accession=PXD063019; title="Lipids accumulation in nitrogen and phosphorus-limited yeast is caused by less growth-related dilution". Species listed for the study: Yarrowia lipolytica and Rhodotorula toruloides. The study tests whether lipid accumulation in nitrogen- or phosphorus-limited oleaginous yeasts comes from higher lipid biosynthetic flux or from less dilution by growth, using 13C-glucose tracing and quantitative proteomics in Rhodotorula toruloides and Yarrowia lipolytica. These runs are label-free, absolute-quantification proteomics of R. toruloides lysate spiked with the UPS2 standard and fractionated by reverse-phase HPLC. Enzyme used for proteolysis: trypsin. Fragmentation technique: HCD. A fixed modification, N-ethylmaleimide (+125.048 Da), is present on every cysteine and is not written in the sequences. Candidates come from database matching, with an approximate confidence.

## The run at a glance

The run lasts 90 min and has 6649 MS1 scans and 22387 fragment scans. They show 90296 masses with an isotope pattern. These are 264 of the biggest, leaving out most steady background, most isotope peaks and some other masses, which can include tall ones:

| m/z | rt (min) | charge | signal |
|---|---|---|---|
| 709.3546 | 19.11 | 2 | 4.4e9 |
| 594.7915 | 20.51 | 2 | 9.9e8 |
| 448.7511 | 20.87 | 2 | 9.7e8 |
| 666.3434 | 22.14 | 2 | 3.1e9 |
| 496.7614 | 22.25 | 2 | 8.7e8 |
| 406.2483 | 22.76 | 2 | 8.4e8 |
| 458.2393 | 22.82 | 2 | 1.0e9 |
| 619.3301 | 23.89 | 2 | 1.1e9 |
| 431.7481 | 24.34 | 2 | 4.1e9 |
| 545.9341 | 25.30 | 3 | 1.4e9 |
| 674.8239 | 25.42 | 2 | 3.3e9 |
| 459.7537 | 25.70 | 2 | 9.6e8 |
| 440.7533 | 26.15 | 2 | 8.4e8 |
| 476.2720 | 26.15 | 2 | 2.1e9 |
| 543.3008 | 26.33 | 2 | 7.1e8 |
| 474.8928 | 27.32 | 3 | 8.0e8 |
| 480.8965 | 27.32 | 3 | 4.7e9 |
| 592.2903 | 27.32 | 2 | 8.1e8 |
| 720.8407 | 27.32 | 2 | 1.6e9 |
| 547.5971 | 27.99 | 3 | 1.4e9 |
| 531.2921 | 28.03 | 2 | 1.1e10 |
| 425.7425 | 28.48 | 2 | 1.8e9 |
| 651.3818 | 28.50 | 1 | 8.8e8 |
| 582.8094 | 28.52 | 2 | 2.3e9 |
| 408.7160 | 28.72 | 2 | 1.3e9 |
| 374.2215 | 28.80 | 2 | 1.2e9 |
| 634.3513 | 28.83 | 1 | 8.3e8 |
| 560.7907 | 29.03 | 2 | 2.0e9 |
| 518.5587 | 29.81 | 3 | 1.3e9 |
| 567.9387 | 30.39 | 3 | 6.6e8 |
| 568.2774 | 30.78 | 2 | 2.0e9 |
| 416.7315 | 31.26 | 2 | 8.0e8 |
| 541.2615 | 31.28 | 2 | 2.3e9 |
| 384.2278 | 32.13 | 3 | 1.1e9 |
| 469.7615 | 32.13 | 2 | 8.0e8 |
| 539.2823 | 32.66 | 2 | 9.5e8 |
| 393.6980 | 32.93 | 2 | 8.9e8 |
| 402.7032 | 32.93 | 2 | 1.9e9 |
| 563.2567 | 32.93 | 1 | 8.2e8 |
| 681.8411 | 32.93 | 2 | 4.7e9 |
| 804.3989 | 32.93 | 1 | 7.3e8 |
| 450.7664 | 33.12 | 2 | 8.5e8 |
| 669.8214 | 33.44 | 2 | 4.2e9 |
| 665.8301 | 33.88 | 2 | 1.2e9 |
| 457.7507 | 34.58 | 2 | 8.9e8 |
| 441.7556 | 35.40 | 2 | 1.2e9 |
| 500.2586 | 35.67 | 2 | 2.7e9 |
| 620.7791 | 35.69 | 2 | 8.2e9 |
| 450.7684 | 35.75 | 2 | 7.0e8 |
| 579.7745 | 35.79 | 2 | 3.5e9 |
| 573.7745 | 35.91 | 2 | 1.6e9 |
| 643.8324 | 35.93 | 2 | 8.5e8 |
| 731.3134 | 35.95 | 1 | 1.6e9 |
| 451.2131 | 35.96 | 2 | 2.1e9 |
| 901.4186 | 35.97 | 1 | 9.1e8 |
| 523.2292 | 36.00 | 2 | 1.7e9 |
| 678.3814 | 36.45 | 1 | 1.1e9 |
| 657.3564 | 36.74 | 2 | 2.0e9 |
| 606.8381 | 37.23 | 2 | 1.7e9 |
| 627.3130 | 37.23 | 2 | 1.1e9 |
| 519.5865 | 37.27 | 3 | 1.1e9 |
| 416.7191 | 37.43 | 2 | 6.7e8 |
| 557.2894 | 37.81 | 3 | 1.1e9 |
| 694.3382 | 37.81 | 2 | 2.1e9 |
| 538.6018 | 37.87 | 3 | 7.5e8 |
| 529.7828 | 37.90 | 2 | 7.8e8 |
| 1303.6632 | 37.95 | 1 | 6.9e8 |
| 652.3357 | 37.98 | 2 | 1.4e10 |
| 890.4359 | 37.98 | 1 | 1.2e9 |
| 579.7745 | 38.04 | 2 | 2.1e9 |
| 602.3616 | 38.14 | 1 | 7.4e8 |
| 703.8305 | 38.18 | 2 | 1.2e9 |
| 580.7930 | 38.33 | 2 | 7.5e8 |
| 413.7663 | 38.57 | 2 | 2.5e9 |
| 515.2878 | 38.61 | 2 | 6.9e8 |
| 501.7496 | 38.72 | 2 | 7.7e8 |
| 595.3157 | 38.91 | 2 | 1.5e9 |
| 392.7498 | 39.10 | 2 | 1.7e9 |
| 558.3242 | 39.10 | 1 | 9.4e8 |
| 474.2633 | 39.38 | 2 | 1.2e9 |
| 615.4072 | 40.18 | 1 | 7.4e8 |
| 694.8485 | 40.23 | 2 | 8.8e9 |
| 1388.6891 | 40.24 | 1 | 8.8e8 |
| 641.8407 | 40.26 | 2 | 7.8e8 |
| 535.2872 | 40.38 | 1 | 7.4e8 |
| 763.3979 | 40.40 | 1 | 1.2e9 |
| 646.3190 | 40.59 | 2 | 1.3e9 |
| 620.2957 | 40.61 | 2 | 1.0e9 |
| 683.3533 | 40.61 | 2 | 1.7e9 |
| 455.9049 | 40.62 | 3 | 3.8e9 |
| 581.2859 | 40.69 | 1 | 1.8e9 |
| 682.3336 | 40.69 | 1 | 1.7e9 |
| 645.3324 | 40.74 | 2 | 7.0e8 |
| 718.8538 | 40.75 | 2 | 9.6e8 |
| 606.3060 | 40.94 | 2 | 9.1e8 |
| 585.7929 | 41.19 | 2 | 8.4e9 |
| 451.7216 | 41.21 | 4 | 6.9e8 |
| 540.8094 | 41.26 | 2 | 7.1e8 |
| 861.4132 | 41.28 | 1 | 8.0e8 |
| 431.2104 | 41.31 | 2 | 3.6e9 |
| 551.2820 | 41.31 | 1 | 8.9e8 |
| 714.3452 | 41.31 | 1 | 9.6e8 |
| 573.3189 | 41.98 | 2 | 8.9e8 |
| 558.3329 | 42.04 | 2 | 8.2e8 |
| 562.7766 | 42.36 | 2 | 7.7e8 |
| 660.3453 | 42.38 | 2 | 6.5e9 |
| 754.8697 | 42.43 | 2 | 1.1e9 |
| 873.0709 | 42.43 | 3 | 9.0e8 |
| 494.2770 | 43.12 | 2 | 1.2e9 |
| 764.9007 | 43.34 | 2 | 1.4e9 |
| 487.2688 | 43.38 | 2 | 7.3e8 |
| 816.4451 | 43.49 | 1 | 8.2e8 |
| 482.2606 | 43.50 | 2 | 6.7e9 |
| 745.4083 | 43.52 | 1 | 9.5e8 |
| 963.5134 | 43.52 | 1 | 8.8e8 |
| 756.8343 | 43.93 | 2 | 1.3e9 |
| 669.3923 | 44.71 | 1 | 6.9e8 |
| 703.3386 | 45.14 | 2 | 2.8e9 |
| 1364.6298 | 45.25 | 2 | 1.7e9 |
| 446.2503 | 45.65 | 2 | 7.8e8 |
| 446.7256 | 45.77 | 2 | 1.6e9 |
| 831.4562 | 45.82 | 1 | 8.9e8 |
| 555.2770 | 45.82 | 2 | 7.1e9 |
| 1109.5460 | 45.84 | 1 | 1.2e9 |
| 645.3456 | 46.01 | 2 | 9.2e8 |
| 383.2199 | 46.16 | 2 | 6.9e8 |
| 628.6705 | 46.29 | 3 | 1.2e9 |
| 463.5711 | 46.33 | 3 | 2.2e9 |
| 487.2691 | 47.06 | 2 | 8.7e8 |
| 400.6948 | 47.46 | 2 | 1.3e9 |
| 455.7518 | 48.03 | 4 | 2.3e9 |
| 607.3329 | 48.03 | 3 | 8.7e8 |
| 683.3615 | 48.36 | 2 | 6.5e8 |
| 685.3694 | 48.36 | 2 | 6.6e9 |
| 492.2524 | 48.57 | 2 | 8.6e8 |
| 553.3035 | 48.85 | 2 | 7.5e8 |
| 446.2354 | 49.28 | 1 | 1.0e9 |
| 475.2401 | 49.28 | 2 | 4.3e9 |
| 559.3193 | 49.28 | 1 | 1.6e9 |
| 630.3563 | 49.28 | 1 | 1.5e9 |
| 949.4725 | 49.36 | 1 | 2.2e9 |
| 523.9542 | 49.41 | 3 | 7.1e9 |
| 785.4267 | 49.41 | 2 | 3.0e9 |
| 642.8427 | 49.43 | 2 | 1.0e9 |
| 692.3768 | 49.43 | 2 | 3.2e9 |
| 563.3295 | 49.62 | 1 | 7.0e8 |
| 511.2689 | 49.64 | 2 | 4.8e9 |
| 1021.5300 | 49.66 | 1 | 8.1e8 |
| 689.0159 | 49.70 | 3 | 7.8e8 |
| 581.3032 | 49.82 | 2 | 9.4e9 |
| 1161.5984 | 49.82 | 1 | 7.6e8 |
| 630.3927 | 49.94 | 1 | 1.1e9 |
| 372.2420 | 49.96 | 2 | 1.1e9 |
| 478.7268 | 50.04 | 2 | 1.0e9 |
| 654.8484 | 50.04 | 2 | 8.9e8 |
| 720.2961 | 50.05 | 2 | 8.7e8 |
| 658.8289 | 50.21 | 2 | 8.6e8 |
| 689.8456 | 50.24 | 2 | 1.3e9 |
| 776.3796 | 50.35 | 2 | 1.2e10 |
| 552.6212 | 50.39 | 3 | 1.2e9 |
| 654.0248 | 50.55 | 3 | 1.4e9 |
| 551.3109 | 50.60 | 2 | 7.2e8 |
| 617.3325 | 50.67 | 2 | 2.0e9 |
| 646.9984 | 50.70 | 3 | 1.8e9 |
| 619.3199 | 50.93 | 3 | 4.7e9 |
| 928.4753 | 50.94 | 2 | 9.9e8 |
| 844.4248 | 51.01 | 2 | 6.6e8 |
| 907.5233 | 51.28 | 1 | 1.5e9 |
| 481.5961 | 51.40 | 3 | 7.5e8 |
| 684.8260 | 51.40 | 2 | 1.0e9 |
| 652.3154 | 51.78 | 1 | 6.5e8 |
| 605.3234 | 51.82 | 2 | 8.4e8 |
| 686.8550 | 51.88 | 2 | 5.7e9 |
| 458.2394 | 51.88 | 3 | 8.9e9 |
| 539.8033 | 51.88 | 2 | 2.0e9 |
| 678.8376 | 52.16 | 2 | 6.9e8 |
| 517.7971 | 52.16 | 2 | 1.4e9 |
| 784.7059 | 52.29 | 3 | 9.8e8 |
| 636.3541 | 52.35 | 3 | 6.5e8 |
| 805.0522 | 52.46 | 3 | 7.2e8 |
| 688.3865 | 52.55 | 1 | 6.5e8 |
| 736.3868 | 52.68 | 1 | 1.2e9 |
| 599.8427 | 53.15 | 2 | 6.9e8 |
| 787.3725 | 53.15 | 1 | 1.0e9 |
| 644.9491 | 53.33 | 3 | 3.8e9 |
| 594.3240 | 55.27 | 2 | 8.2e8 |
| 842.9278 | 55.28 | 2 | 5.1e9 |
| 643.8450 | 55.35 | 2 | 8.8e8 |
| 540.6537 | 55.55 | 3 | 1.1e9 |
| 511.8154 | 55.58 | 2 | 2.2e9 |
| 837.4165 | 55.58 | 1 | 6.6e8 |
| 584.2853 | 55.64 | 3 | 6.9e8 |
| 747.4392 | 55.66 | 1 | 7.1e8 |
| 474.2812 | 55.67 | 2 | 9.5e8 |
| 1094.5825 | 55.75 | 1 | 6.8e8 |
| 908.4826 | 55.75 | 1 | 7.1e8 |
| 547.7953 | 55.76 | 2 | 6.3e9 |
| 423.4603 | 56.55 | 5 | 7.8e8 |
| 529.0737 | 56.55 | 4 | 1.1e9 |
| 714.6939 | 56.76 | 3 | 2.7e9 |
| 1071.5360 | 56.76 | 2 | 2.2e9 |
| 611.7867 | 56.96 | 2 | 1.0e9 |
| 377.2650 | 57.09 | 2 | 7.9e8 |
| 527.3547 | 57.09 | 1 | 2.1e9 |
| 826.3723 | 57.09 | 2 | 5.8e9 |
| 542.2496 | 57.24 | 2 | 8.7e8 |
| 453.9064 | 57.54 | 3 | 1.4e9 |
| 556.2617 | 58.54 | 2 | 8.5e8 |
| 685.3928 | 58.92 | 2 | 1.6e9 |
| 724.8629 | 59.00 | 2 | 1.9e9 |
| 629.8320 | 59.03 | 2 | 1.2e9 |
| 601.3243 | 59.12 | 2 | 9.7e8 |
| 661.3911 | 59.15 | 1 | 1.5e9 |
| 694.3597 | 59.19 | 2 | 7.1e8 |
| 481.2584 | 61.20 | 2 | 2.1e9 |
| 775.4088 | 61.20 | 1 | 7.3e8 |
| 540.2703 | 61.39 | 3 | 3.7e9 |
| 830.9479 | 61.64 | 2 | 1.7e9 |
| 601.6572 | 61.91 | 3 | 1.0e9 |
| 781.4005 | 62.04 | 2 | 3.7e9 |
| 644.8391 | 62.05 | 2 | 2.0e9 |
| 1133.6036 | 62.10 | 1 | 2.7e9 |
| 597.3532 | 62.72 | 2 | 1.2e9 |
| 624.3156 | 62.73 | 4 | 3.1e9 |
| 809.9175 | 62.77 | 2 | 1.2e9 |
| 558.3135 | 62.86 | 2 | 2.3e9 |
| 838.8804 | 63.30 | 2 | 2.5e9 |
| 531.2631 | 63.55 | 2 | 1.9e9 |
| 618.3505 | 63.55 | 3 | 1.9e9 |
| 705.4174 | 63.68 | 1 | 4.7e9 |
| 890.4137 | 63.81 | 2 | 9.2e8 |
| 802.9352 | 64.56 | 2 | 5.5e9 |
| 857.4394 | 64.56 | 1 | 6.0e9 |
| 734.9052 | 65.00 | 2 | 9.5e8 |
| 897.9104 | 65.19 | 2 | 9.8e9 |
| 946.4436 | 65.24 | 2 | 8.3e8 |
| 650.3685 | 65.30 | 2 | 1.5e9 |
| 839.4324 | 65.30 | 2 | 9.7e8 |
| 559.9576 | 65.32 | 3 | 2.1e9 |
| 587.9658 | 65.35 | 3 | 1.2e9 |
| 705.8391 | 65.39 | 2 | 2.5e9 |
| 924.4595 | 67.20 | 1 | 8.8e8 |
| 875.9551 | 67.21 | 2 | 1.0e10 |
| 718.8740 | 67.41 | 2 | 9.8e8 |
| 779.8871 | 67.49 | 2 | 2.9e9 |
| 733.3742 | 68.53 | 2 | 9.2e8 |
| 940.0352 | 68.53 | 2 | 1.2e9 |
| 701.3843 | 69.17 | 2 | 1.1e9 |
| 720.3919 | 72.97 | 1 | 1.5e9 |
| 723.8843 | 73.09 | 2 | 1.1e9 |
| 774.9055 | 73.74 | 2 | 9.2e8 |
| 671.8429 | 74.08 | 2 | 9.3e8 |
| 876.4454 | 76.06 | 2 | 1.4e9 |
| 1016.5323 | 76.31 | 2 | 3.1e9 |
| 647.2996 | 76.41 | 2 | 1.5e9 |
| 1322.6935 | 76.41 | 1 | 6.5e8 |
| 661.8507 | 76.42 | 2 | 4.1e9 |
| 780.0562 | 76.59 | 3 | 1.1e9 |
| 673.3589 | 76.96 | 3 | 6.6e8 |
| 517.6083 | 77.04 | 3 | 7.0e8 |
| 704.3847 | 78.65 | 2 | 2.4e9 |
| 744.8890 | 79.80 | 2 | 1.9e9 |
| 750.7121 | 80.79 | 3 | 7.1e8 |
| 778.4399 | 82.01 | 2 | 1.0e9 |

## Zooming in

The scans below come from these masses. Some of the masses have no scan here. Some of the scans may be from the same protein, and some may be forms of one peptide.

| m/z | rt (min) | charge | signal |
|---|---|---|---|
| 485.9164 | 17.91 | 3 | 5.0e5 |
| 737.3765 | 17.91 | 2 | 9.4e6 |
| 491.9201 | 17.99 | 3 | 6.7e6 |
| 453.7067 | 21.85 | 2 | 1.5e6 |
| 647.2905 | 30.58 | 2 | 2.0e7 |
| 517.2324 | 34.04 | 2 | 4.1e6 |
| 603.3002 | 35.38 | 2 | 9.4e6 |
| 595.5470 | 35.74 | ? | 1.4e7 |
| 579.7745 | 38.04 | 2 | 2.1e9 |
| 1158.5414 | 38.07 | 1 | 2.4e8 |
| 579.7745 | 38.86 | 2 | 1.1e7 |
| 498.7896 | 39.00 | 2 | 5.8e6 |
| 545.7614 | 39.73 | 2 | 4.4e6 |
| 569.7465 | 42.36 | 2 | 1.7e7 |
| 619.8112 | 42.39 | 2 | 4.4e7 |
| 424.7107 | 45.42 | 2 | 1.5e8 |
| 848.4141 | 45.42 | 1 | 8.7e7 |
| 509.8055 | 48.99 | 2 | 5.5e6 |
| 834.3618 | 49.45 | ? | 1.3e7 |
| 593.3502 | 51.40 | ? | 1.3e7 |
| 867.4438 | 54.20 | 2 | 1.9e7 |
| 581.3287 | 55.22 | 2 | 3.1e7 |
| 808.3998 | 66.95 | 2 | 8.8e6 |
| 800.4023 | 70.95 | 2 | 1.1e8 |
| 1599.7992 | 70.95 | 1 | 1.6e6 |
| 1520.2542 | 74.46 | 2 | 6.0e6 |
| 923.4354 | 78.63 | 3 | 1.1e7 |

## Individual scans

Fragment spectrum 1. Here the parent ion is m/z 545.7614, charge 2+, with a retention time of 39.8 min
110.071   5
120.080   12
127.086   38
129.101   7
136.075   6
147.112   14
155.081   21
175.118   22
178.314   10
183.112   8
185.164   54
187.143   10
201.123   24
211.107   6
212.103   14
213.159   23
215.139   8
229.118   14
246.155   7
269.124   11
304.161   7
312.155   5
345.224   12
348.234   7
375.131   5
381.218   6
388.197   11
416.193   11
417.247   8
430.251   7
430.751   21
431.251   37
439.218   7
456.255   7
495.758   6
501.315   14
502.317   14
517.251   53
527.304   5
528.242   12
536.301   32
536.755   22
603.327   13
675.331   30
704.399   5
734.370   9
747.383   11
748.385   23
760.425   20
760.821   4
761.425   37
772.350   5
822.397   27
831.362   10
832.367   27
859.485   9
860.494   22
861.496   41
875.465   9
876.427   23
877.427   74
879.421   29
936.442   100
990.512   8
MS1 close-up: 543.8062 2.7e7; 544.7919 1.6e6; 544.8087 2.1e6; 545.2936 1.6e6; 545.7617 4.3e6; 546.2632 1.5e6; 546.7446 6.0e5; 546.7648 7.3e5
Interpreted peaks:
175.118 y(1)
304.161 y(2)
417.247 y(3)
675.331 y(5)
822.397 y(6)
879.421 y(7)
936.442 y(8)
517.251 y(9)^2
155.081 b(2)
212.103 b(3)
269.124 b(4)
416.193 b(5)
127.086 a(2)
388.197 a(5)
536.755 precursor-H2O^2
120.080 Imm-F
Ranking: {"GPGGFEEIER": 0.99}

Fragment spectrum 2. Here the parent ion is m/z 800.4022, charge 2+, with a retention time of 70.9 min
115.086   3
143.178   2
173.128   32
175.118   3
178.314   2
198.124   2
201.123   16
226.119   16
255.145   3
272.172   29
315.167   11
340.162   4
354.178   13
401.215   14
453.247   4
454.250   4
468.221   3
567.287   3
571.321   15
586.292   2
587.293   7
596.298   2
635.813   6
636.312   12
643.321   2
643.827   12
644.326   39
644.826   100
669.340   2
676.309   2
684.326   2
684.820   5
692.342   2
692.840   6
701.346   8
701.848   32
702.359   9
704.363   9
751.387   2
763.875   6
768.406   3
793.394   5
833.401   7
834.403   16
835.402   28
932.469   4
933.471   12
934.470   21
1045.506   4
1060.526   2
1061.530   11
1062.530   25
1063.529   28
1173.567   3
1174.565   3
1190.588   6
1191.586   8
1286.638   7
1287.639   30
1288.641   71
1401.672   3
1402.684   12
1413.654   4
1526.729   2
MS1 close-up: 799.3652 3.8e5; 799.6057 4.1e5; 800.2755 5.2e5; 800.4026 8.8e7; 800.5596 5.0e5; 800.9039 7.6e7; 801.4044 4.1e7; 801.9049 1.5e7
Interpreted peaks:
175.118 y(1)
272.172 y(2)
401.215 y(3)
571.321 y(5)
702.359 y(6)
833.401 y(7)
932.469 y(8)
1060.526 y(9)
643.321 y(11)^2
201.123 b(2)
315.167 b(3)
255.145 y(2)-NH3
173.128 a(2)
Ranking: {"SINPQQVMMGIEPR": 0.99}

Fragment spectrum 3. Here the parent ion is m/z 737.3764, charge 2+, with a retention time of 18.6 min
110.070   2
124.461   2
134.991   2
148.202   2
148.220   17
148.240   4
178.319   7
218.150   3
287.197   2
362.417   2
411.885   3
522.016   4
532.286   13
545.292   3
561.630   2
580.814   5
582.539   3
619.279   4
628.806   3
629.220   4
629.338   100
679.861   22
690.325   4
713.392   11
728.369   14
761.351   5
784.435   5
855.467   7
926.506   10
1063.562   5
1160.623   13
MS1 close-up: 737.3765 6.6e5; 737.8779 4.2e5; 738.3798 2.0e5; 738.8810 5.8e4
Interpreted peaks:
218.150 y(2)
713.392 y(7)
784.435 y(8)
855.467 y(9)
926.506 y(10)
1063.562 y(11)
532.286 y(11)^2
1160.623 y(12)
580.814 y(12)^2
629.338 y(13)^2
679.861 y(14)^2
619.279 b(6)
690.325 b(7)
761.351 b(8)
628.806 b(13)^2
728.369 precursor-H2O^2
110.070 Imm-H
Ranking: {"DTPPHAAAPAQQAAK": 0.99}

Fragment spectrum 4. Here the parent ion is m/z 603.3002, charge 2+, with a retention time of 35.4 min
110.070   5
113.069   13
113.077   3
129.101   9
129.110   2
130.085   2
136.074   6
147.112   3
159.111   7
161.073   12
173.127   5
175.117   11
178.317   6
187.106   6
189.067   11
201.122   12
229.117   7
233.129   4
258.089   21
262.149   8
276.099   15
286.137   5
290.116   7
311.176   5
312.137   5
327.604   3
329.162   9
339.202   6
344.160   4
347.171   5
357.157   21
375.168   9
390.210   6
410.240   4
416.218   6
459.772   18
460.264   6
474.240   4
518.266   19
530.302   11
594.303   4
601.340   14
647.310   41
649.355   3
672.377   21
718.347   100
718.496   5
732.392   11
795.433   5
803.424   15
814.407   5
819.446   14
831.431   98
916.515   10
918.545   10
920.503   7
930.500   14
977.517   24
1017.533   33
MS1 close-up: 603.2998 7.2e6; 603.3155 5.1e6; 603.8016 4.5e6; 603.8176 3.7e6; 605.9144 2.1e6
Interpreted peaks:
175.117 y(1)
262.149 y(2)
390.210 y(3)
518.266 y(4)
647.310 y(5)
718.347 y(6)
831.431 y(7)
416.218 y(7)^2
930.500 y(8)
1017.533 y(9)
189.067 b(2)
276.099 b(3)
375.168 b(4)
814.407 y(7)-NH3
258.089 b(3)-H2O
357.157 b(4)-H2O
161.073 a(2)
347.171 a(4)
594.303 precursor-H2O^2
159.111 int(SV-CO)
187.106 int(SV)
Ranking: {"GMSVLAEQQSR": 0.99}

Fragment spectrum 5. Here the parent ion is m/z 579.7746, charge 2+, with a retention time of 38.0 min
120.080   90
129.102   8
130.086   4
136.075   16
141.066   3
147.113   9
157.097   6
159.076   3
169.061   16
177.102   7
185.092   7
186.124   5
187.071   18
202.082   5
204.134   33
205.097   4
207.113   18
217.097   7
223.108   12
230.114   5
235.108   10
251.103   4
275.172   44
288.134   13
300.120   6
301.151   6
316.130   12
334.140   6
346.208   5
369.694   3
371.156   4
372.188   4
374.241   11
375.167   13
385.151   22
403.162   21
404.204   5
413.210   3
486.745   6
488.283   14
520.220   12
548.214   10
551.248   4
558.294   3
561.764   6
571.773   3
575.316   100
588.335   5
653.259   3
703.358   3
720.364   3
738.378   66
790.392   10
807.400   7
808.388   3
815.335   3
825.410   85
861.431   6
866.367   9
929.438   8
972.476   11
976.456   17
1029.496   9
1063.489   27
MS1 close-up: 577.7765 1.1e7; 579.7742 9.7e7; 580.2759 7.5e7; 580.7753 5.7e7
Interpreted peaks:
147.113 y(1)
204.134 y(2)
275.172 y(3)
374.241 y(4)
488.283 y(5)
575.316 y(6)
738.378 y(7)
369.694 y(7)^2
825.410 y(8)
413.210 y(8)^2
972.476 y(9)
486.745 y(9)^2
1029.496 y(10)
187.071 b(2)
334.140 b(3)
129.102 y(1)-H2O
130.086 y(1)-NH3
186.124 y(2)-H2O
558.294 y(6)-NH3
720.364 y(7)-H2O
807.400 y(8)-H2O
808.388 y(8)-NH3
404.204 y(8)-H2O^2
169.061 b(2)-H2O
316.130 b(3)-H2O
403.162 b(4)-H2O
653.259 b(6)-H2O
866.367 b(8)-H2O
159.076 a(2)
177.102 int(GF-CO)
202.082 int(SN)
205.097 int(GF)
207.113 int(FS-CO)
217.097 int(FS-H2O)
223.108 int(SY-CO)
235.108 int(FS)
251.103 int(SY)
301.151 int(SNV)
372.188 int(SNVA)
120.080 Imm-F
136.075 Imm-Y
Ranking: {"EGFSYSNVAGK": 0.99}

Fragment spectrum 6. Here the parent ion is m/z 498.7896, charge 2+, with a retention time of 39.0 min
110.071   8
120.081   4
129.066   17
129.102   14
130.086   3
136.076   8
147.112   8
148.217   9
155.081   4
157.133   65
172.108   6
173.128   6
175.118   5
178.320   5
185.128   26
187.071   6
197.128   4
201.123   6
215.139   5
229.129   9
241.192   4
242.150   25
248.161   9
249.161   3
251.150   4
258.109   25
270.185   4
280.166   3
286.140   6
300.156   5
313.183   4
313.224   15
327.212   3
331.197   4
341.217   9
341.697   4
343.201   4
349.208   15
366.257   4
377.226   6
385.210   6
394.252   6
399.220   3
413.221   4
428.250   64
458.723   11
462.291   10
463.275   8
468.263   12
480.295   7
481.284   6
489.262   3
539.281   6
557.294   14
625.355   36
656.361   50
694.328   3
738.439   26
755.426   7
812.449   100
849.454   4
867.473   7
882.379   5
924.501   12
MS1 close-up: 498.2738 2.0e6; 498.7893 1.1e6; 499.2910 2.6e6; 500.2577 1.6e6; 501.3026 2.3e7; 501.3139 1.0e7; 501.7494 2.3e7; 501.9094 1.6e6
Interpreted peaks:
147.112 y(1)
331.197 y(3)
428.250 y(4)
557.294 y(5)
656.361 y(6)
755.426 y(7)
812.449 y(8)
463.275 y(9)^2
185.128 b(2)
242.150 b(3)
341.217 b(4)
129.102 y(1)-H2O
130.086 y(1)-NH3
313.183 y(3)-H2O
539.281 y(5)-H2O
157.133 a(2)
313.224 a(4)
385.210 int(GVVE)
Ranking: {"ALGVVEPPSK": 0.99}
Apparently also in the isolation window: AGEIYLTTK, charge 2, m/z 498.27; its peaks: b(2) 129.066, y(2) 248.161, b(3) 258.109, y(3) 349.208, y(4) 462.291, y(5) 625.355, y(6) 738.439, y(8) 924.501

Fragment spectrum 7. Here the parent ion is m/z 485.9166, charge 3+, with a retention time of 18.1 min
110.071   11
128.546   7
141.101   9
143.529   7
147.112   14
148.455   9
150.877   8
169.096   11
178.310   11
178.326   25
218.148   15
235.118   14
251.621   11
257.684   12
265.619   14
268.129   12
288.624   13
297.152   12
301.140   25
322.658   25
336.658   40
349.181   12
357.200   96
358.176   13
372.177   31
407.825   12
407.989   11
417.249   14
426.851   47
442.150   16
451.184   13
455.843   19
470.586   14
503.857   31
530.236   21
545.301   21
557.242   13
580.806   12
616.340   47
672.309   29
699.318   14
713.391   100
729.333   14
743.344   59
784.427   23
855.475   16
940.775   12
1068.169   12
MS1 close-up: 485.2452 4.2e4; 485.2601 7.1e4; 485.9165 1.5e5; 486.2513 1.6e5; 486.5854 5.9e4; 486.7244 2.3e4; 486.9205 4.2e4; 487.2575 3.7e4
Compared with scan 3, the neutral mass is about 18.01 Da lighter. Shared peaks include that scan's y(2), y(7), y(8), y(9) and y(12)^2. Moved by the same mass: scan 3's b(7) to 672.309, b(8) to 743.344.
Interpreted peaks:
147.112 y(1)
218.148 y(2)
417.249 y(4)
545.301 y(5)
616.340 y(6)
713.391 y(7)
357.200 y(7)^2
784.427 y(8)
855.475 y(9)
580.806 y(12)^2
530.236 b(5)
265.619 b(5)^2
301.140 b(6)^2
672.309 b(7)
336.658 b(7)^2
743.344 b(8)
372.177 b(8)^2
268.129 a(3)
141.101 int(AP-CO)
169.096 int(AP)
235.118 int(PH)
110.071 Imm-H
Ranking: {"DT(-h2o)PPHAAAPAQQAAK": 0.50, "D(-h2o)TPPHAAAPAQQAAK": 0.40}

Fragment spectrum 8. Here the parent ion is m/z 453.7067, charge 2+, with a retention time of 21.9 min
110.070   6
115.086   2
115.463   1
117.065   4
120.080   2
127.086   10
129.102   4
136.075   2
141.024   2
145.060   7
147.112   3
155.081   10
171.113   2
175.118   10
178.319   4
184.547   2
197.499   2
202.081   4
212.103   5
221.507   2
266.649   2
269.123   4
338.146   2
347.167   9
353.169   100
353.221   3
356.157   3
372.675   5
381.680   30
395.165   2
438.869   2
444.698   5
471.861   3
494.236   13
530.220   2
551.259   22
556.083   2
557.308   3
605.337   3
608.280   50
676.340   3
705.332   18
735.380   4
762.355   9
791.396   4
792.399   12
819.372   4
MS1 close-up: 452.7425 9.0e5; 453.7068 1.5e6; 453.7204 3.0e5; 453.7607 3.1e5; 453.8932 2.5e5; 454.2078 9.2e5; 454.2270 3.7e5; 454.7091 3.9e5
Interpreted peaks:
175.118 y(1)
347.167 y(3)
494.236 y(4)
551.259 y(5)
608.280 y(6)
705.332 y(7)
353.169 y(7)^2
762.355 y(8)
381.680 y(8)^2
819.372 y(9)
145.060 b(2)
202.081 b(3)
356.157 b(5)
372.675 y(8)-H2O^2
338.146 b(5)-H2O
395.165 b(6)-H2O
117.065 a(2)
444.698 precursor-H2O^2
127.086 int(GP-CO)
155.081 int(GP)
212.103 int(GGP)
269.123 int(GGPG)
120.080 Imm-F
Ranking: {"SGGPGGFGDR": 0.99}

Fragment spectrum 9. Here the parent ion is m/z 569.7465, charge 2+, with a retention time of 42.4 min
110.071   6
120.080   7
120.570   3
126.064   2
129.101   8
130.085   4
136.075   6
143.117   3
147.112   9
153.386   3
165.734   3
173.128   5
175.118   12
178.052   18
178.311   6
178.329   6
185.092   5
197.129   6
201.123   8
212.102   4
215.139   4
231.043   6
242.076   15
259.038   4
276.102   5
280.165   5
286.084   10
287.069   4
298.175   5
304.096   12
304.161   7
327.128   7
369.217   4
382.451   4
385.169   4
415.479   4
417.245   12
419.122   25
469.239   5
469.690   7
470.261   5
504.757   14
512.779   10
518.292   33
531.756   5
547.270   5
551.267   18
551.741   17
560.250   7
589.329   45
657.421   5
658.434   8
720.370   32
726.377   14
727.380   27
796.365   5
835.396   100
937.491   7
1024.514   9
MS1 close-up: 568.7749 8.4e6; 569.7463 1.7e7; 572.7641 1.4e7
Interpreted peaks:
175.118 y(1)
304.161 y(2)
417.245 y(3)
518.292 y(4)
589.329 y(5)
286.084 b(2)
Ranking: {"GCDM(ox)ATLER via the M+2 peak": 0.90}

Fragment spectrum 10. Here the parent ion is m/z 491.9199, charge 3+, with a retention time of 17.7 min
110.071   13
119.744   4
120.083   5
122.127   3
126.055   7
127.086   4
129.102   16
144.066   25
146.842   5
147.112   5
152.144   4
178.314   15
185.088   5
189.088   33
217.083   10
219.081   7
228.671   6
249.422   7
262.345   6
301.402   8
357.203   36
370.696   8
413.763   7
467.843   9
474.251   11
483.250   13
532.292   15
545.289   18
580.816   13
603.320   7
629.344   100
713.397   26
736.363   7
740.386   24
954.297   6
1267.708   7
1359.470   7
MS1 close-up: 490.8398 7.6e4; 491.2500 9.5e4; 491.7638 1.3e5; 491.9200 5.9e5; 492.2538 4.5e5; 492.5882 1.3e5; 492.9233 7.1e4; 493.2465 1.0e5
Same neutral mass as scan 3, in a different charge state. Recurring here: scan 3's y(7), y(11)^2, y(12)^2 and y(13)^2.
Interpreted peaks:
147.112 y(1)
713.397 y(7)
357.203 y(7)^2
532.292 y(11)^2
580.816 y(12)^2
629.344 y(13)^2
217.083 b(2)
129.102 y(1)-H2O
189.088 a(2)
474.251 int(PPHAA)
545.289 int(PPHAAA)
110.071 Imm-H
Ranking: {"DTPPHAAAPAQQAAK": 0.90}

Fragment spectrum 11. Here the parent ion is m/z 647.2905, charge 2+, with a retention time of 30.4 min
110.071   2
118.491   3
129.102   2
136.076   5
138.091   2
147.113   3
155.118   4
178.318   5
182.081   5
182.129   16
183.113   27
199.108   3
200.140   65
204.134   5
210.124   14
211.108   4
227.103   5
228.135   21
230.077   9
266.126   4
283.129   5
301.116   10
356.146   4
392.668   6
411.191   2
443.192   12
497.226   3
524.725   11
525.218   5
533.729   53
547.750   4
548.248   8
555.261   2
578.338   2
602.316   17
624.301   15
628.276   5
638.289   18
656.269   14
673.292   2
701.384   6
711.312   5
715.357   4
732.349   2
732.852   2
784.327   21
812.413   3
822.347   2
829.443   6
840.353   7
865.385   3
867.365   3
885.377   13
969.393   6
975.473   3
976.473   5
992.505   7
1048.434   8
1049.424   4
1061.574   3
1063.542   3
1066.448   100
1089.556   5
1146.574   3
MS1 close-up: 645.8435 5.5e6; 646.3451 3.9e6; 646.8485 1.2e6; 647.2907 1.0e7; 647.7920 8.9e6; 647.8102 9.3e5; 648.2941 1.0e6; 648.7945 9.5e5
Interpreted peaks:
182.081 y(1)
283.129 y(2)
411.191 y(3)
548.248 y(4)
711.312 y(5)
840.353 y(6)
969.393 y(7)
1066.448 y(8)
533.729 y(8)^2
228.135 b(2)
822.347 y(6)-H2O
1048.434 y(8)-H2O
1049.424 y(8)-NH3
524.725 y(8)-H2O^2
525.218 y(8)-NH3^2
210.124 b(2)-H2O
211.108 b(2)-NH3
865.385 b(7)-H2O
497.226 b(8)-H2O^2
547.750 b(9)-H2O^2
200.140 a(2)
638.289 precursor-H2O^2
199.108 int(PE-CO)
227.103 int(PE)
266.126 int(HQ)
356.146 int(PEE)
656.269 int(PEEYH)
784.327 int(PEEYHQ)
110.071 Imm-H
136.076 Imm-Y
Ranking: {"QVPEEYHQTY": 0.99}

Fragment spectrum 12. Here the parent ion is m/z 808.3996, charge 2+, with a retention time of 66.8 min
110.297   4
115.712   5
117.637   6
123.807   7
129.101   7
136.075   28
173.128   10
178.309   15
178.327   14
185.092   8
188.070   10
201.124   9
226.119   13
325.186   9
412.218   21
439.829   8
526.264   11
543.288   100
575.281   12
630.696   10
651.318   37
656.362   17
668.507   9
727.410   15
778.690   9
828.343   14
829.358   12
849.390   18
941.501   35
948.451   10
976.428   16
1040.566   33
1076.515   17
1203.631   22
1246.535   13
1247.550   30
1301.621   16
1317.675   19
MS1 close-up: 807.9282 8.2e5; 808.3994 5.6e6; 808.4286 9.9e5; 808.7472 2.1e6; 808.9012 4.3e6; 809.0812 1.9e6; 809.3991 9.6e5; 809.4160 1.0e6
Interpreted peaks:
849.390 y(7)
948.451 y(8)
1076.515 y(9)
1301.621 y(11)
651.318 y(11)^2
201.124 b(2)
412.218 b(4)
173.128 a(2)
325.186 int(INP)
Ranking: {"SINPQQVMM(ox)GIEPR": 0.45, "SINPQQVM(ox)MGIEPR": 0.40}

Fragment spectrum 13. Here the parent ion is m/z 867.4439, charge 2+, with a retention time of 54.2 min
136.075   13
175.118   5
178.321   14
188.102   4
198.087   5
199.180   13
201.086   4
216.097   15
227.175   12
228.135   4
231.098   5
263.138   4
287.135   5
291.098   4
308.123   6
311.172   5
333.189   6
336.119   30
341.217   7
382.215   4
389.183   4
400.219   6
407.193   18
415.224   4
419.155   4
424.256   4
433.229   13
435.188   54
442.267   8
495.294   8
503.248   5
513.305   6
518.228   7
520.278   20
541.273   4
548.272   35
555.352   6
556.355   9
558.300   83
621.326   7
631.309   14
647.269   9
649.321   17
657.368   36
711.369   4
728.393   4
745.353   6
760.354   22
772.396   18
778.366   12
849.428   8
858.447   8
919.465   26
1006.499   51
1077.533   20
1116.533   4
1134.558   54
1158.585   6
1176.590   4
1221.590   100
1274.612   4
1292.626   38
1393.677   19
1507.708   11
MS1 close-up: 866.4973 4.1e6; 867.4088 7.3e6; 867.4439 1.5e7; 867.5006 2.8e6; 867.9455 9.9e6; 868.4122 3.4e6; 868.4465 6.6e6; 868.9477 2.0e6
Interpreted peaks:
175.118 y(1)
333.189 y(3)
558.300 y(5)
772.396 y(7)
919.465 y(8)
1006.499 y(9)
1134.558 y(11)
1221.590 y(12)
1292.626 y(13)
1393.677 y(14)
1507.708 y(15)
227.175 b(2)
341.217 b(3)
442.267 b(4)
513.305 b(5)
728.393 b(8)
1077.533 b(11)
1176.590 b(12)
541.273 y(5)-NH3
1274.612 y(13)-H2O
745.353 y(15)-H2O^2
424.256 b(4)-H2O
495.294 b(5)-H2O
711.369 b(8)-NH3
1158.585 b(12)-H2O
199.180 a(2)
858.447 precursor-H2O^2
188.102 int(NT-CO)
198.087 int(NT-H2O)
216.097 int(NT)
228.135 int(LN)
287.135 int(NTA)
400.219 int(LNTA)
Ranking: {"LLNTASGASFDVPQSAR": 0.99}

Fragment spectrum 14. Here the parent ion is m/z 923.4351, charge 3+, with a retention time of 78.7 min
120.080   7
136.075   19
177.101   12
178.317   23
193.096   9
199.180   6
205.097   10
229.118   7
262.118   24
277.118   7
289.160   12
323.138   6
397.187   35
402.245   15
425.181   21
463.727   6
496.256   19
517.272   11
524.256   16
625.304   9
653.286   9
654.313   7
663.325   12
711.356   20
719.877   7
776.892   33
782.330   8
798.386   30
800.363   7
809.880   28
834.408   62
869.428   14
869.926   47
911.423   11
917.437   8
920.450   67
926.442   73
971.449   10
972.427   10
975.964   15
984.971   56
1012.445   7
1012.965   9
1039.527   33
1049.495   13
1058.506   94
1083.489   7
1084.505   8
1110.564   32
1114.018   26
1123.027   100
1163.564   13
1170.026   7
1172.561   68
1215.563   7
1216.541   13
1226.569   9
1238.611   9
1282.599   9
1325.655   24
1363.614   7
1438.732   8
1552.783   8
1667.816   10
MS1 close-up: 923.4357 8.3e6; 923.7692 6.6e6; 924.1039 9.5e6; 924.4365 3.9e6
Interpreted peaks:
289.160 y(3)
402.245 y(4)
517.272 y(5)
711.356 y(7)
798.386 y(8)
869.428 y(9)
926.442 y(10)
463.727 y(10)^2
1039.527 y(11)
1110.564 y(12)
1238.611 y(13)
1325.655 y(14)
663.325 y(14)^2
1438.732 y(15)
719.877 y(15)^2
1552.783 y(16)
776.892 y(16)^2
1667.816 y(17)
834.408 y(17)^2
869.926 y(18)^2
920.450 y(19)^2
984.971 y(20)^2
1058.506 y(21)^2
1123.027 y(22)^2
1172.561 y(23)^2
1282.599 y(25)^2
205.097 b(2)
262.118 b(3)
425.181 b(4)
524.256 b(5)
653.286 b(6)
800.363 b(7)
975.964 y(20)-H2O^2
1049.495 y(21)-H2O^2
1114.018 y(22)-H2O^2
1163.564 y(23)-H2O^2
1012.445 b(9)-H2O
1083.489 b(10)-H2O
177.101 a(2)
397.187 a(4)
496.256 a(5)
917.437 precursor-H2O^3
229.118 int(VE)
277.118 int(EF)
120.080 Imm-F
136.075 Imm-Y
Ranking: {"GFGYVEFETADNLSQALGASGHDLGGR": 0.99}

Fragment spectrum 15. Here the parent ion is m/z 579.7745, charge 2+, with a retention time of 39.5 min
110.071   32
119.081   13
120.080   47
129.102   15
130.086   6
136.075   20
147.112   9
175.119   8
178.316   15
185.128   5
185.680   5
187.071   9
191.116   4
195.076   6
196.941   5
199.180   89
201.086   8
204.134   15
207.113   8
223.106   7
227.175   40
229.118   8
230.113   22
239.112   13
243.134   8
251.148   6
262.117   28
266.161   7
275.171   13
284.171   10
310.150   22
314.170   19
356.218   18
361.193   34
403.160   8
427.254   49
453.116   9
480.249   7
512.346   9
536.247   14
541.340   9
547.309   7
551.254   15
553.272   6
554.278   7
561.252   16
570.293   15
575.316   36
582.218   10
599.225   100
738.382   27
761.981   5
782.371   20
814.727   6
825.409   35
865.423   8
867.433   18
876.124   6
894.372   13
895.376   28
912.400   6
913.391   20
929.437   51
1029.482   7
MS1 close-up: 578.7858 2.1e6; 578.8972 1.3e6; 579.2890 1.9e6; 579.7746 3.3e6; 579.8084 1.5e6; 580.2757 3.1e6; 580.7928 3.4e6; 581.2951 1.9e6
The same precursor as scan 5, but 2 min later. Shared peaks include scan 5's b(2), y(1), y(2), y(3), y(6), y(7) and y(8).
Interpreted peaks:
147.112 y(1)
204.134 y(2)
275.171 y(3)
575.316 y(6)
738.382 y(7)
825.409 y(8)
187.071 b(2)
129.102 y(1)-H2O
130.086 y(1)-NH3
403.160 b(4)-H2O
120.080 Imm-F
136.075 Imm-Y
Ranking: {"EGFSYSNVAGK": 0.99}

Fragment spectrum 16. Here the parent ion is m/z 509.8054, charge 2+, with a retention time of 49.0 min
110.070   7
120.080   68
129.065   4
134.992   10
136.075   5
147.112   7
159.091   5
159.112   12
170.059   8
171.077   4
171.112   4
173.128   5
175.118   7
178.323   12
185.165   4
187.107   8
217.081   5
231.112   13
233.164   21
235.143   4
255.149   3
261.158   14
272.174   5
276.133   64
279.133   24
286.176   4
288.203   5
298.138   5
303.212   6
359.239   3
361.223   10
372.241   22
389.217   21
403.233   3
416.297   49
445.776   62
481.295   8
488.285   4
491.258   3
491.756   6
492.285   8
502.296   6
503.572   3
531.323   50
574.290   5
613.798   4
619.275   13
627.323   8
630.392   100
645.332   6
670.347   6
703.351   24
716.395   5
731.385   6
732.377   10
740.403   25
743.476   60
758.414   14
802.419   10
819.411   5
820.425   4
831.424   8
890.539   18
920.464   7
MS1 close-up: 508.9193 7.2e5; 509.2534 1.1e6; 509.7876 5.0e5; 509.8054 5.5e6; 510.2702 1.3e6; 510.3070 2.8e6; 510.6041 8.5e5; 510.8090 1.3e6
Interpreted peaks:
147.112 y(1)
303.212 y(2)
416.297 y(3)
531.323 y(4)
630.392 y(5)
743.476 y(6)
372.241 y(6)^2
890.539 y(7)
445.776 y(7)^2
481.295 y(8)^2
129.065 b(2)
276.133 b(3)
389.217 b(4)
488.285 b(5)
716.395 b(7)
361.223 a(4)
233.164 int(FL-CO)
261.158 int(FL)
120.080 Imm-F
Ranking: {"GAFLVDIRK": 0.99}

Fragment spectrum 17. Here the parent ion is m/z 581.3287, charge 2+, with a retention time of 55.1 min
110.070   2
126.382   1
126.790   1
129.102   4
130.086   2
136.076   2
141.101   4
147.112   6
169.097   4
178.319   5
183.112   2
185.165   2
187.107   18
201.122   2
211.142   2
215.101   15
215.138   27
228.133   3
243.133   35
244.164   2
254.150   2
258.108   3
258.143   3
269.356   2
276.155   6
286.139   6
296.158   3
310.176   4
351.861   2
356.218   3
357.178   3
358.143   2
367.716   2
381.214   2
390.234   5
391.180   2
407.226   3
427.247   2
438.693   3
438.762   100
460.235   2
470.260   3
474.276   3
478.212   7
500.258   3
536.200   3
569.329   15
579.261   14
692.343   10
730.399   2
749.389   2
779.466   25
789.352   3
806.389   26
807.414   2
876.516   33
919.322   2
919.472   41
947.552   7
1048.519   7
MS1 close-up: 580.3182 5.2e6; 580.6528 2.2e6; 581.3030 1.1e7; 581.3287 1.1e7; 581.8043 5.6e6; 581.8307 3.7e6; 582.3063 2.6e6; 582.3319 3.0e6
Interpreted peaks:
147.112 y(1)
276.155 y(2)
569.329 y(5)
779.466 y(7)
390.234 y(7)^2
876.516 y(8)
438.762 y(8)^2
947.552 y(9)
474.276 y(9)^2
215.101 b(2)
286.139 b(3)
129.102 y(1)-H2O
130.086 y(1)-NH3
187.107 a(2)
258.143 a(3)
141.101 int(AP-CO)
169.097 int(AP)
211.142 int(PL)
Ranking: {"DVAPPLPPVEK": 0.99}
Apparently also in the isolation window: LEINLTSDEK, charge 2, m/z 581.30; its peaks: b(2) 243.133, b(3) 356.218, y(3) 391.180, b(4) 470.260, y(4) 478.212, y(5) 579.261, y(6) 692.343, y(7) 806.389, y(8) 919.472, y(9) 1048.519

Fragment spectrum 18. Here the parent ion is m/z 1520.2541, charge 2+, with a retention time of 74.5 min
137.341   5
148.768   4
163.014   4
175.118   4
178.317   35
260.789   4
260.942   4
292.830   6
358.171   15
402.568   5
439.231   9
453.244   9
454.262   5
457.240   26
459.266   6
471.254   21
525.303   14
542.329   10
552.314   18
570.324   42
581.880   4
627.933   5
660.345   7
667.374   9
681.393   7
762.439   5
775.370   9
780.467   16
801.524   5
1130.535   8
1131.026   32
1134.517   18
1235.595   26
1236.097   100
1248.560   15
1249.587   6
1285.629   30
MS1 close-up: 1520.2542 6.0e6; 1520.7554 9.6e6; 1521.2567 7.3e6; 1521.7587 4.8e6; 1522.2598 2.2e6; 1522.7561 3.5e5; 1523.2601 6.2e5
Interpreted peaks:
175.118 y(1)
459.266 y(5)
660.345 y(7)
775.370 y(8)
1134.517 y(11)
1248.560 y(12)
1130.535 y(23)^2
1235.595 y(25)^2
471.254 b(6)
570.324 b(7)
667.374 b(8)
780.467 b(9)
453.244 b(6)-H2O
552.314 b(7)-H2O
762.439 b(9)-H2O
542.329 a(7)
Ranking: {"IGSAAAVPLPASPTSPTSSVNPFDDSNAAAAR": 0.90}

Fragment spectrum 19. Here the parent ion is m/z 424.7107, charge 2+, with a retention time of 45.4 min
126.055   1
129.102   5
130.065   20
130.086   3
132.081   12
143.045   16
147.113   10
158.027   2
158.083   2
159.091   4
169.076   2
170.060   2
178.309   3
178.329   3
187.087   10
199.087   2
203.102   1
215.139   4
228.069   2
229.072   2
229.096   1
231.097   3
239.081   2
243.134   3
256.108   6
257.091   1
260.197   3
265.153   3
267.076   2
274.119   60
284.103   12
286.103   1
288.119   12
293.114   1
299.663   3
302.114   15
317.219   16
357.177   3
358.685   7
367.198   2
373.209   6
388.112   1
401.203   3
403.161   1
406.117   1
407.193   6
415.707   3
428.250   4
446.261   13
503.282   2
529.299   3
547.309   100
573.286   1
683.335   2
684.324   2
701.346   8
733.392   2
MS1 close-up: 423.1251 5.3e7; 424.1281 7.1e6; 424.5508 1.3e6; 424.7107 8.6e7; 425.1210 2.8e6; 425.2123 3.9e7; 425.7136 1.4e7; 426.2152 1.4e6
Interpreted peaks:
147.113 y(1)
260.197 y(2)
317.219 y(3)
446.261 y(4)
547.309 y(5)
733.392 y(6)
367.198 y(6)^2
302.114 b(2)
403.161 b(3)
129.102 y(1)-H2O
130.086 y(1)-NH3
428.250 y(4)-H2O
529.299 y(5)-H2O
265.153 y(5)-H2O^2
358.685 y(6)-NH3^2
284.103 b(2)-H2O
274.119 a(2)
415.707 precursor-H2O^2
203.102 int(TE-CO)
231.097 int(TE)
288.119 int(TEG)
401.203 int(TEGL)
159.091 Imm-W
Ranking: {"DWTEGLK": 0.99}

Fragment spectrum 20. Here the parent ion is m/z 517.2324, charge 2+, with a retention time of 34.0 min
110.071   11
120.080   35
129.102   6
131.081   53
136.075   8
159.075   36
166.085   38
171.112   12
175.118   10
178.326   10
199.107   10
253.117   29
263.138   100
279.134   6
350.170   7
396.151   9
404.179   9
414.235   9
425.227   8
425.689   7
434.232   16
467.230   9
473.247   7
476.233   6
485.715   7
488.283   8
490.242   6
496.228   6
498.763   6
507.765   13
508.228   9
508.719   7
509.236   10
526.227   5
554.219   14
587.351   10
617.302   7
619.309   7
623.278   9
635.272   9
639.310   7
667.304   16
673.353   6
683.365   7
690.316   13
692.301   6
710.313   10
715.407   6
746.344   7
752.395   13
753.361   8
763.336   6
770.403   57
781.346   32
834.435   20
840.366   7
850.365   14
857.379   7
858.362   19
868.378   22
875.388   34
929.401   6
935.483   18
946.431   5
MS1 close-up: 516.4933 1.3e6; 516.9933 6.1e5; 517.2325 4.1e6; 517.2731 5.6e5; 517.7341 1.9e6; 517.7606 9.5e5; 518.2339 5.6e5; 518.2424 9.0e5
Interpreted peaks:
166.085 y(1)
253.117 y(2)
617.302 y(5)
746.344 y(6)
875.388 y(7)
946.431 y(8)
159.075 b(2)
554.219 b(5)
667.304 b(6)
781.346 b(7)
868.378 b(8)
857.379 y(7)-H2O
858.362 y(7)-NH3
929.401 y(8)-NH3
763.336 b(7)-H2O
850.365 b(8)-H2O
425.689 b(8)-H2O^2
131.081 a(2)
526.227 a(5)
639.310 a(6)
508.228 precursor-H2O^2
508.719 precursor-NH3^2
396.151 int(EEH)
509.236 int(EEHI)
110.071 Imm-H
120.080 Imm-F
Ranking: {"SAEEHINSF": 0.99}

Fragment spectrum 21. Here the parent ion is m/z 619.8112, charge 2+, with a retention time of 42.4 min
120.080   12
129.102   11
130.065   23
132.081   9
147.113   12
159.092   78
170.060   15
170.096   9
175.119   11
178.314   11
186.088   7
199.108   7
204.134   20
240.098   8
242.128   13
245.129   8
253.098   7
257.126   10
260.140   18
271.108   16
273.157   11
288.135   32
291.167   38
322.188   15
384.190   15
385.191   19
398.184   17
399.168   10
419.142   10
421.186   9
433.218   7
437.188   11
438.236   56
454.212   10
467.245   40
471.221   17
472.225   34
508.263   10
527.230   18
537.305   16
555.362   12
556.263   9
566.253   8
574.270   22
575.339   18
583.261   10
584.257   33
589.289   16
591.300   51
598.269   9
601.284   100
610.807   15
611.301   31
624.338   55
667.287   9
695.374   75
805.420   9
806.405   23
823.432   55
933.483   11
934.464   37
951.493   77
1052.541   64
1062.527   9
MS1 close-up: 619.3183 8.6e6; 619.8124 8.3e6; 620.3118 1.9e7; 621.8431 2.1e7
Interpreted peaks:
147.113 y(1)
204.134 y(2)
291.167 y(3)
438.236 y(4)
537.305 y(5)
624.338 y(6)
695.374 y(7)
823.432 y(8)
951.493 y(9)
1052.541 y(10)
288.135 b(2)
129.102 y(1)-H2O
273.157 y(3)-H2O
805.420 y(8)-H2O
806.405 y(8)-NH3
933.483 y(9)-H2O
934.464 y(9)-NH3
467.245 y(9)-H2O^2
398.184 b(3)-H2O
399.168 b(3)-NH3
527.230 b(4)-NH3
598.269 b(5)-NH3
260.140 a(2)
610.807 precursor-H2O^2
611.301 precursor-NH3^2
257.126 int(QQ)
120.080 Imm-F
159.092 Imm-W
Ranking: {"WTQQASVFSGK": 0.99}

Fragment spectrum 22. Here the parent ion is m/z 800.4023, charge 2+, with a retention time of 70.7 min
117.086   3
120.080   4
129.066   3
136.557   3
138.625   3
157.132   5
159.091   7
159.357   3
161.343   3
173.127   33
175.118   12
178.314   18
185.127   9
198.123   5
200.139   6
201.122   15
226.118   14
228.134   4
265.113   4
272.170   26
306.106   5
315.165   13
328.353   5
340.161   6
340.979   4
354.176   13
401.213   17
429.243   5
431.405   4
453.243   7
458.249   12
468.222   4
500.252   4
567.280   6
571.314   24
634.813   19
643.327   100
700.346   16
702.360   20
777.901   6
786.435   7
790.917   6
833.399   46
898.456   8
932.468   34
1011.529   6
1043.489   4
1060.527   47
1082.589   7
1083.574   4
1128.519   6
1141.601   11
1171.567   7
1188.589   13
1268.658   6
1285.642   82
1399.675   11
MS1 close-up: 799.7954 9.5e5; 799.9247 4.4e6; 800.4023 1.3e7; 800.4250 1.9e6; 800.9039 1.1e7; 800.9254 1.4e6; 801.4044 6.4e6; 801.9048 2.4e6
The same precursor as scan 2 and at about the same time. The peaks in common include scan 2's y(2), y(3), y(5), y(6), y(7), y(8), y(9) and y(11)^2.
Interpreted peaks:
175.118 y(1)
272.170 y(2)
401.213 y(3)
571.314 y(5)
702.360 y(6)
833.399 y(7)
932.468 y(8)
1060.527 y(9)
1188.589 y(10)
1285.642 y(11)
643.327 y(11)^2
1399.675 y(12)
700.346 y(12)^2
201.122 b(2)
315.165 b(3)
898.456 b(8)
1043.489 y(9)-NH3
1171.567 y(10)-NH3
634.813 y(11)-NH3^2
173.127 a(2)
198.123 int(PQ-CO)
200.139 int(IN-CO)
226.118 int(PQ)
228.134 int(IN)
340.161 int(NPQ)
354.176 int(PQQ)
453.243 int(INPQ)
468.222 int(NPQQ)
Ranking: {"SINPQQVMMGIEPR": 0.99}
Apparently also in the isolation window: AIEWAIEATRPWR, charge 2, m/z 799.92; its peaks: b(2) 185.127, y(3) 458.249, b(4) 500.252, y(6) 786.435, b(10) 1141.601

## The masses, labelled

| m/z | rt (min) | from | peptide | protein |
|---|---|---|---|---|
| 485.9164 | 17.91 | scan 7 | DT(-h2o)PPHAAAPAQQAAK (site uncertain) | BY PROTMAP: gi|472581792|gb|EMS19507.1| translation initiation factor eIF-4B [Rhodosporidium toruloides NP11] gi|647402528|emb|CDR48761.1| RHTO0S20e00826g1_1 [Rhodosporidium toruloides] (A0A0K3CMK3) |
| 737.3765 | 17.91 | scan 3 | DTPPHAAAPAQQAAK | BY PROTMAP: gi|472581792|gb|EMS19507.1| translation initiation factor eIF-4B [Rhodosporidium toruloides NP11] gi|647402528|emb|CDR48761.1| RHTO0S20e00826g1_1 [Rhodosporidium toruloides] (A0A0K3CMK3) |
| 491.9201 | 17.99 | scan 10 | DTPPHAAAPAQQAAK | BY PROTMAP: gi|472581792|gb|EMS19507.1| translation initiation factor eIF-4B [Rhodosporidium toruloides NP11] gi|647402528|emb|CDR48761.1| RHTO0S20e00826g1_1 [Rhodosporidium toruloides] (A0A0K3CMK3) |
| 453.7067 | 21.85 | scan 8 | SGGPGGFGDR | BY PROTMAP: gi|472581792|gb|EMS19507.1| translation initiation factor eIF-4B [Rhodosporidium toruloides NP11] gi|647402528|emb|CDR48761.1| RHTO0S20e00826g1_1 [Rhodosporidium toruloides] (A0A0K3CMK3) |
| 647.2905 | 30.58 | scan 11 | QVPEEYHQTY | a variant or close relative of CCR4-Not complex 3'-5'-exoribonuclease subunit Ccr4 (A0A511KBR4) |
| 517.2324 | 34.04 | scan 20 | SAEEHINSF | CCR4-Not complex 3'-5'-exoribonuclease subunit Ccr4 (A0A511KBR4) |
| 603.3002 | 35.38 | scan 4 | GMSVLAEQQSR | Proteophosphoglycan ppg4 (A0A0K3CF56) |
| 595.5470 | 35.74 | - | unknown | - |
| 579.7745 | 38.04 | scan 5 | EGFSYSNVAGK | BY PROTMAP: gi|472581792|gb|EMS19507.1| translation initiation factor eIF-4B [Rhodosporidium toruloides NP11] gi|647402528|emb|CDR48761.1| RHTO0S20e00826g1_1 [Rhodosporidium toruloides] (A0A0K3CMK3) |
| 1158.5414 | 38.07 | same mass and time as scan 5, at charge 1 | EGFSYSNVAGK | BY PROTMAP: gi|472581792|gb|EMS19507.1| translation initiation factor eIF-4B [Rhodosporidium toruloides NP11] gi|647402528|emb|CDR48761.1| RHTO0S20e00826g1_1 [Rhodosporidium toruloides] (A0A0K3CMK3) |
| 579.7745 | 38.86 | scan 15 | EGFSYSNVAGK | BY PROTMAP: gi|472581792|gb|EMS19507.1| translation initiation factor eIF-4B [Rhodosporidium toruloides NP11] gi|647402528|emb|CDR48761.1| RHTO0S20e00826g1_1 [Rhodosporidium toruloides] (A0A0K3CMK3) |
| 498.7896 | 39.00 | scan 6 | ALGVVEPPSK | CCR4-Not complex 3'-5'-exoribonuclease subunit Ccr4 (A0A511KBR4) |
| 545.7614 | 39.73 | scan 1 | GPGGFEEIER | BY PROTMAP: gi|472581792|gb|EMS19507.1| translation initiation factor eIF-4B [Rhodosporidium toruloides NP11] gi|647402528|emb|CDR48761.1| RHTO0S20e00826g1_1 [Rhodosporidium toruloides] (A0A0K3CMK3) |
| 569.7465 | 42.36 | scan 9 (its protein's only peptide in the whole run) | GCDM(ox)ATLER via the M+2 peak | 2'-phosphotransferase (A0A0K3C8H9) (rests on one peptide) |
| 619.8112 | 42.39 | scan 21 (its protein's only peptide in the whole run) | WTQQASVFSGK | Senescence-associated protein-domain containing protein (A0A2T0A3J0) (rests on one peptide) |
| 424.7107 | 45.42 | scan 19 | DWTEGLK | RHTO0S29e01200g1_1 (A0A061BI74) |
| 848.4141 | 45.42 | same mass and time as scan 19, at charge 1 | DWTEGLK | RHTO0S29e01200g1_1 (A0A061BI74) |
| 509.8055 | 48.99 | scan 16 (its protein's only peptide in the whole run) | GAFLVDIRK | RHTO0S01e10990g1_1 (A0A061AFS4) (rests on one peptide) |
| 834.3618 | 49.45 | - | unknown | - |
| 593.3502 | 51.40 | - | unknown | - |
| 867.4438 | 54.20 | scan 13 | LLNTASGASFDVPQSAR | Proteophosphoglycan ppg4 (A0A0K3CF56) |
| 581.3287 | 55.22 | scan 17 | DVAPPLPPVEK | BY PROTMAP: gi|472581792|gb|EMS19507.1| translation initiation factor eIF-4B [Rhodosporidium toruloides NP11] gi|647402528|emb|CDR48761.1| RHTO0S20e00826g1_1 [Rhodosporidium toruloides] (A0A0K3CMK3) |
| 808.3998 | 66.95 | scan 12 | SINPQQVMM(ox)GIEPR (site uncertain) | RHTO0S29e01200g1_1 (A0A061BI74) |
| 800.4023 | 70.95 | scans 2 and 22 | SINPQQVMMGIEPR | RHTO0S29e01200g1_1 (A0A061BI74) |
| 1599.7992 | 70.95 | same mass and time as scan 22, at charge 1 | SINPQQVMMGIEPR | RHTO0S29e01200g1_1 (A0A061BI74) |
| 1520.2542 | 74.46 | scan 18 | IGSAAAVPLPASPTSPTSSVNPFDDSNAAAAR | Proteophosphoglycan ppg4 (A0A0K3CF56) |
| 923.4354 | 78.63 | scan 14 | GFGYVEFETADNLSQALGASGHDLGGR | BY PROTMAP: gi|472581792|gb|EMS19507.1| translation initiation factor eIF-4B [Rhodosporidium toruloides NP11] gi|647402528|emb|CDR48761.1| RHTO0S20e00826g1_1 [Rhodosporidium toruloides] (A0A0K3CMK3) |

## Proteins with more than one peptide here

- Scans 1, 3, 5, 7, 8, 10, 14, 15 and 17: 6 peptides of BY PROTMAP: gi|472581792|gb|EMS19507.1| translation initiation factor eIF-4B [Rhodosporidium toruloides NP11] gi|647402528|emb|CDR48761.1| RHTO0S20e00826g1_1 [Rhodosporidium toruloides] (FGENESH: predicted gene_15.31, A0A0K3CMK3). These scans cover residues 67-76, 134-160, 212-221, 441-466 and 475-485 of its 501 residues.
- Scans 2, 12, 19 and 22: 2 peptides of RHTO0S29e01200g1_1 (RHTO0S_29e01200g, A0A061BI74). These scans cover residues 166-179 and 228-234 of its 313 residues.
- Scans 4, 13 and 18: 3 peptides of Proteophosphoglycan ppg4 (FGENESH: predicted gene_6.371, A0A0K3CF56). These scans cover residues 347-357, 410-441 and 517-533 of its 832 residues.
- Scans 6, 11 and 20: 3 peptides of CCR4-Not complex 3'-5'-exoribonuclease subunit Ccr4 (Rt10032_c03g1422, A0A511KBR4) or of its close relatives.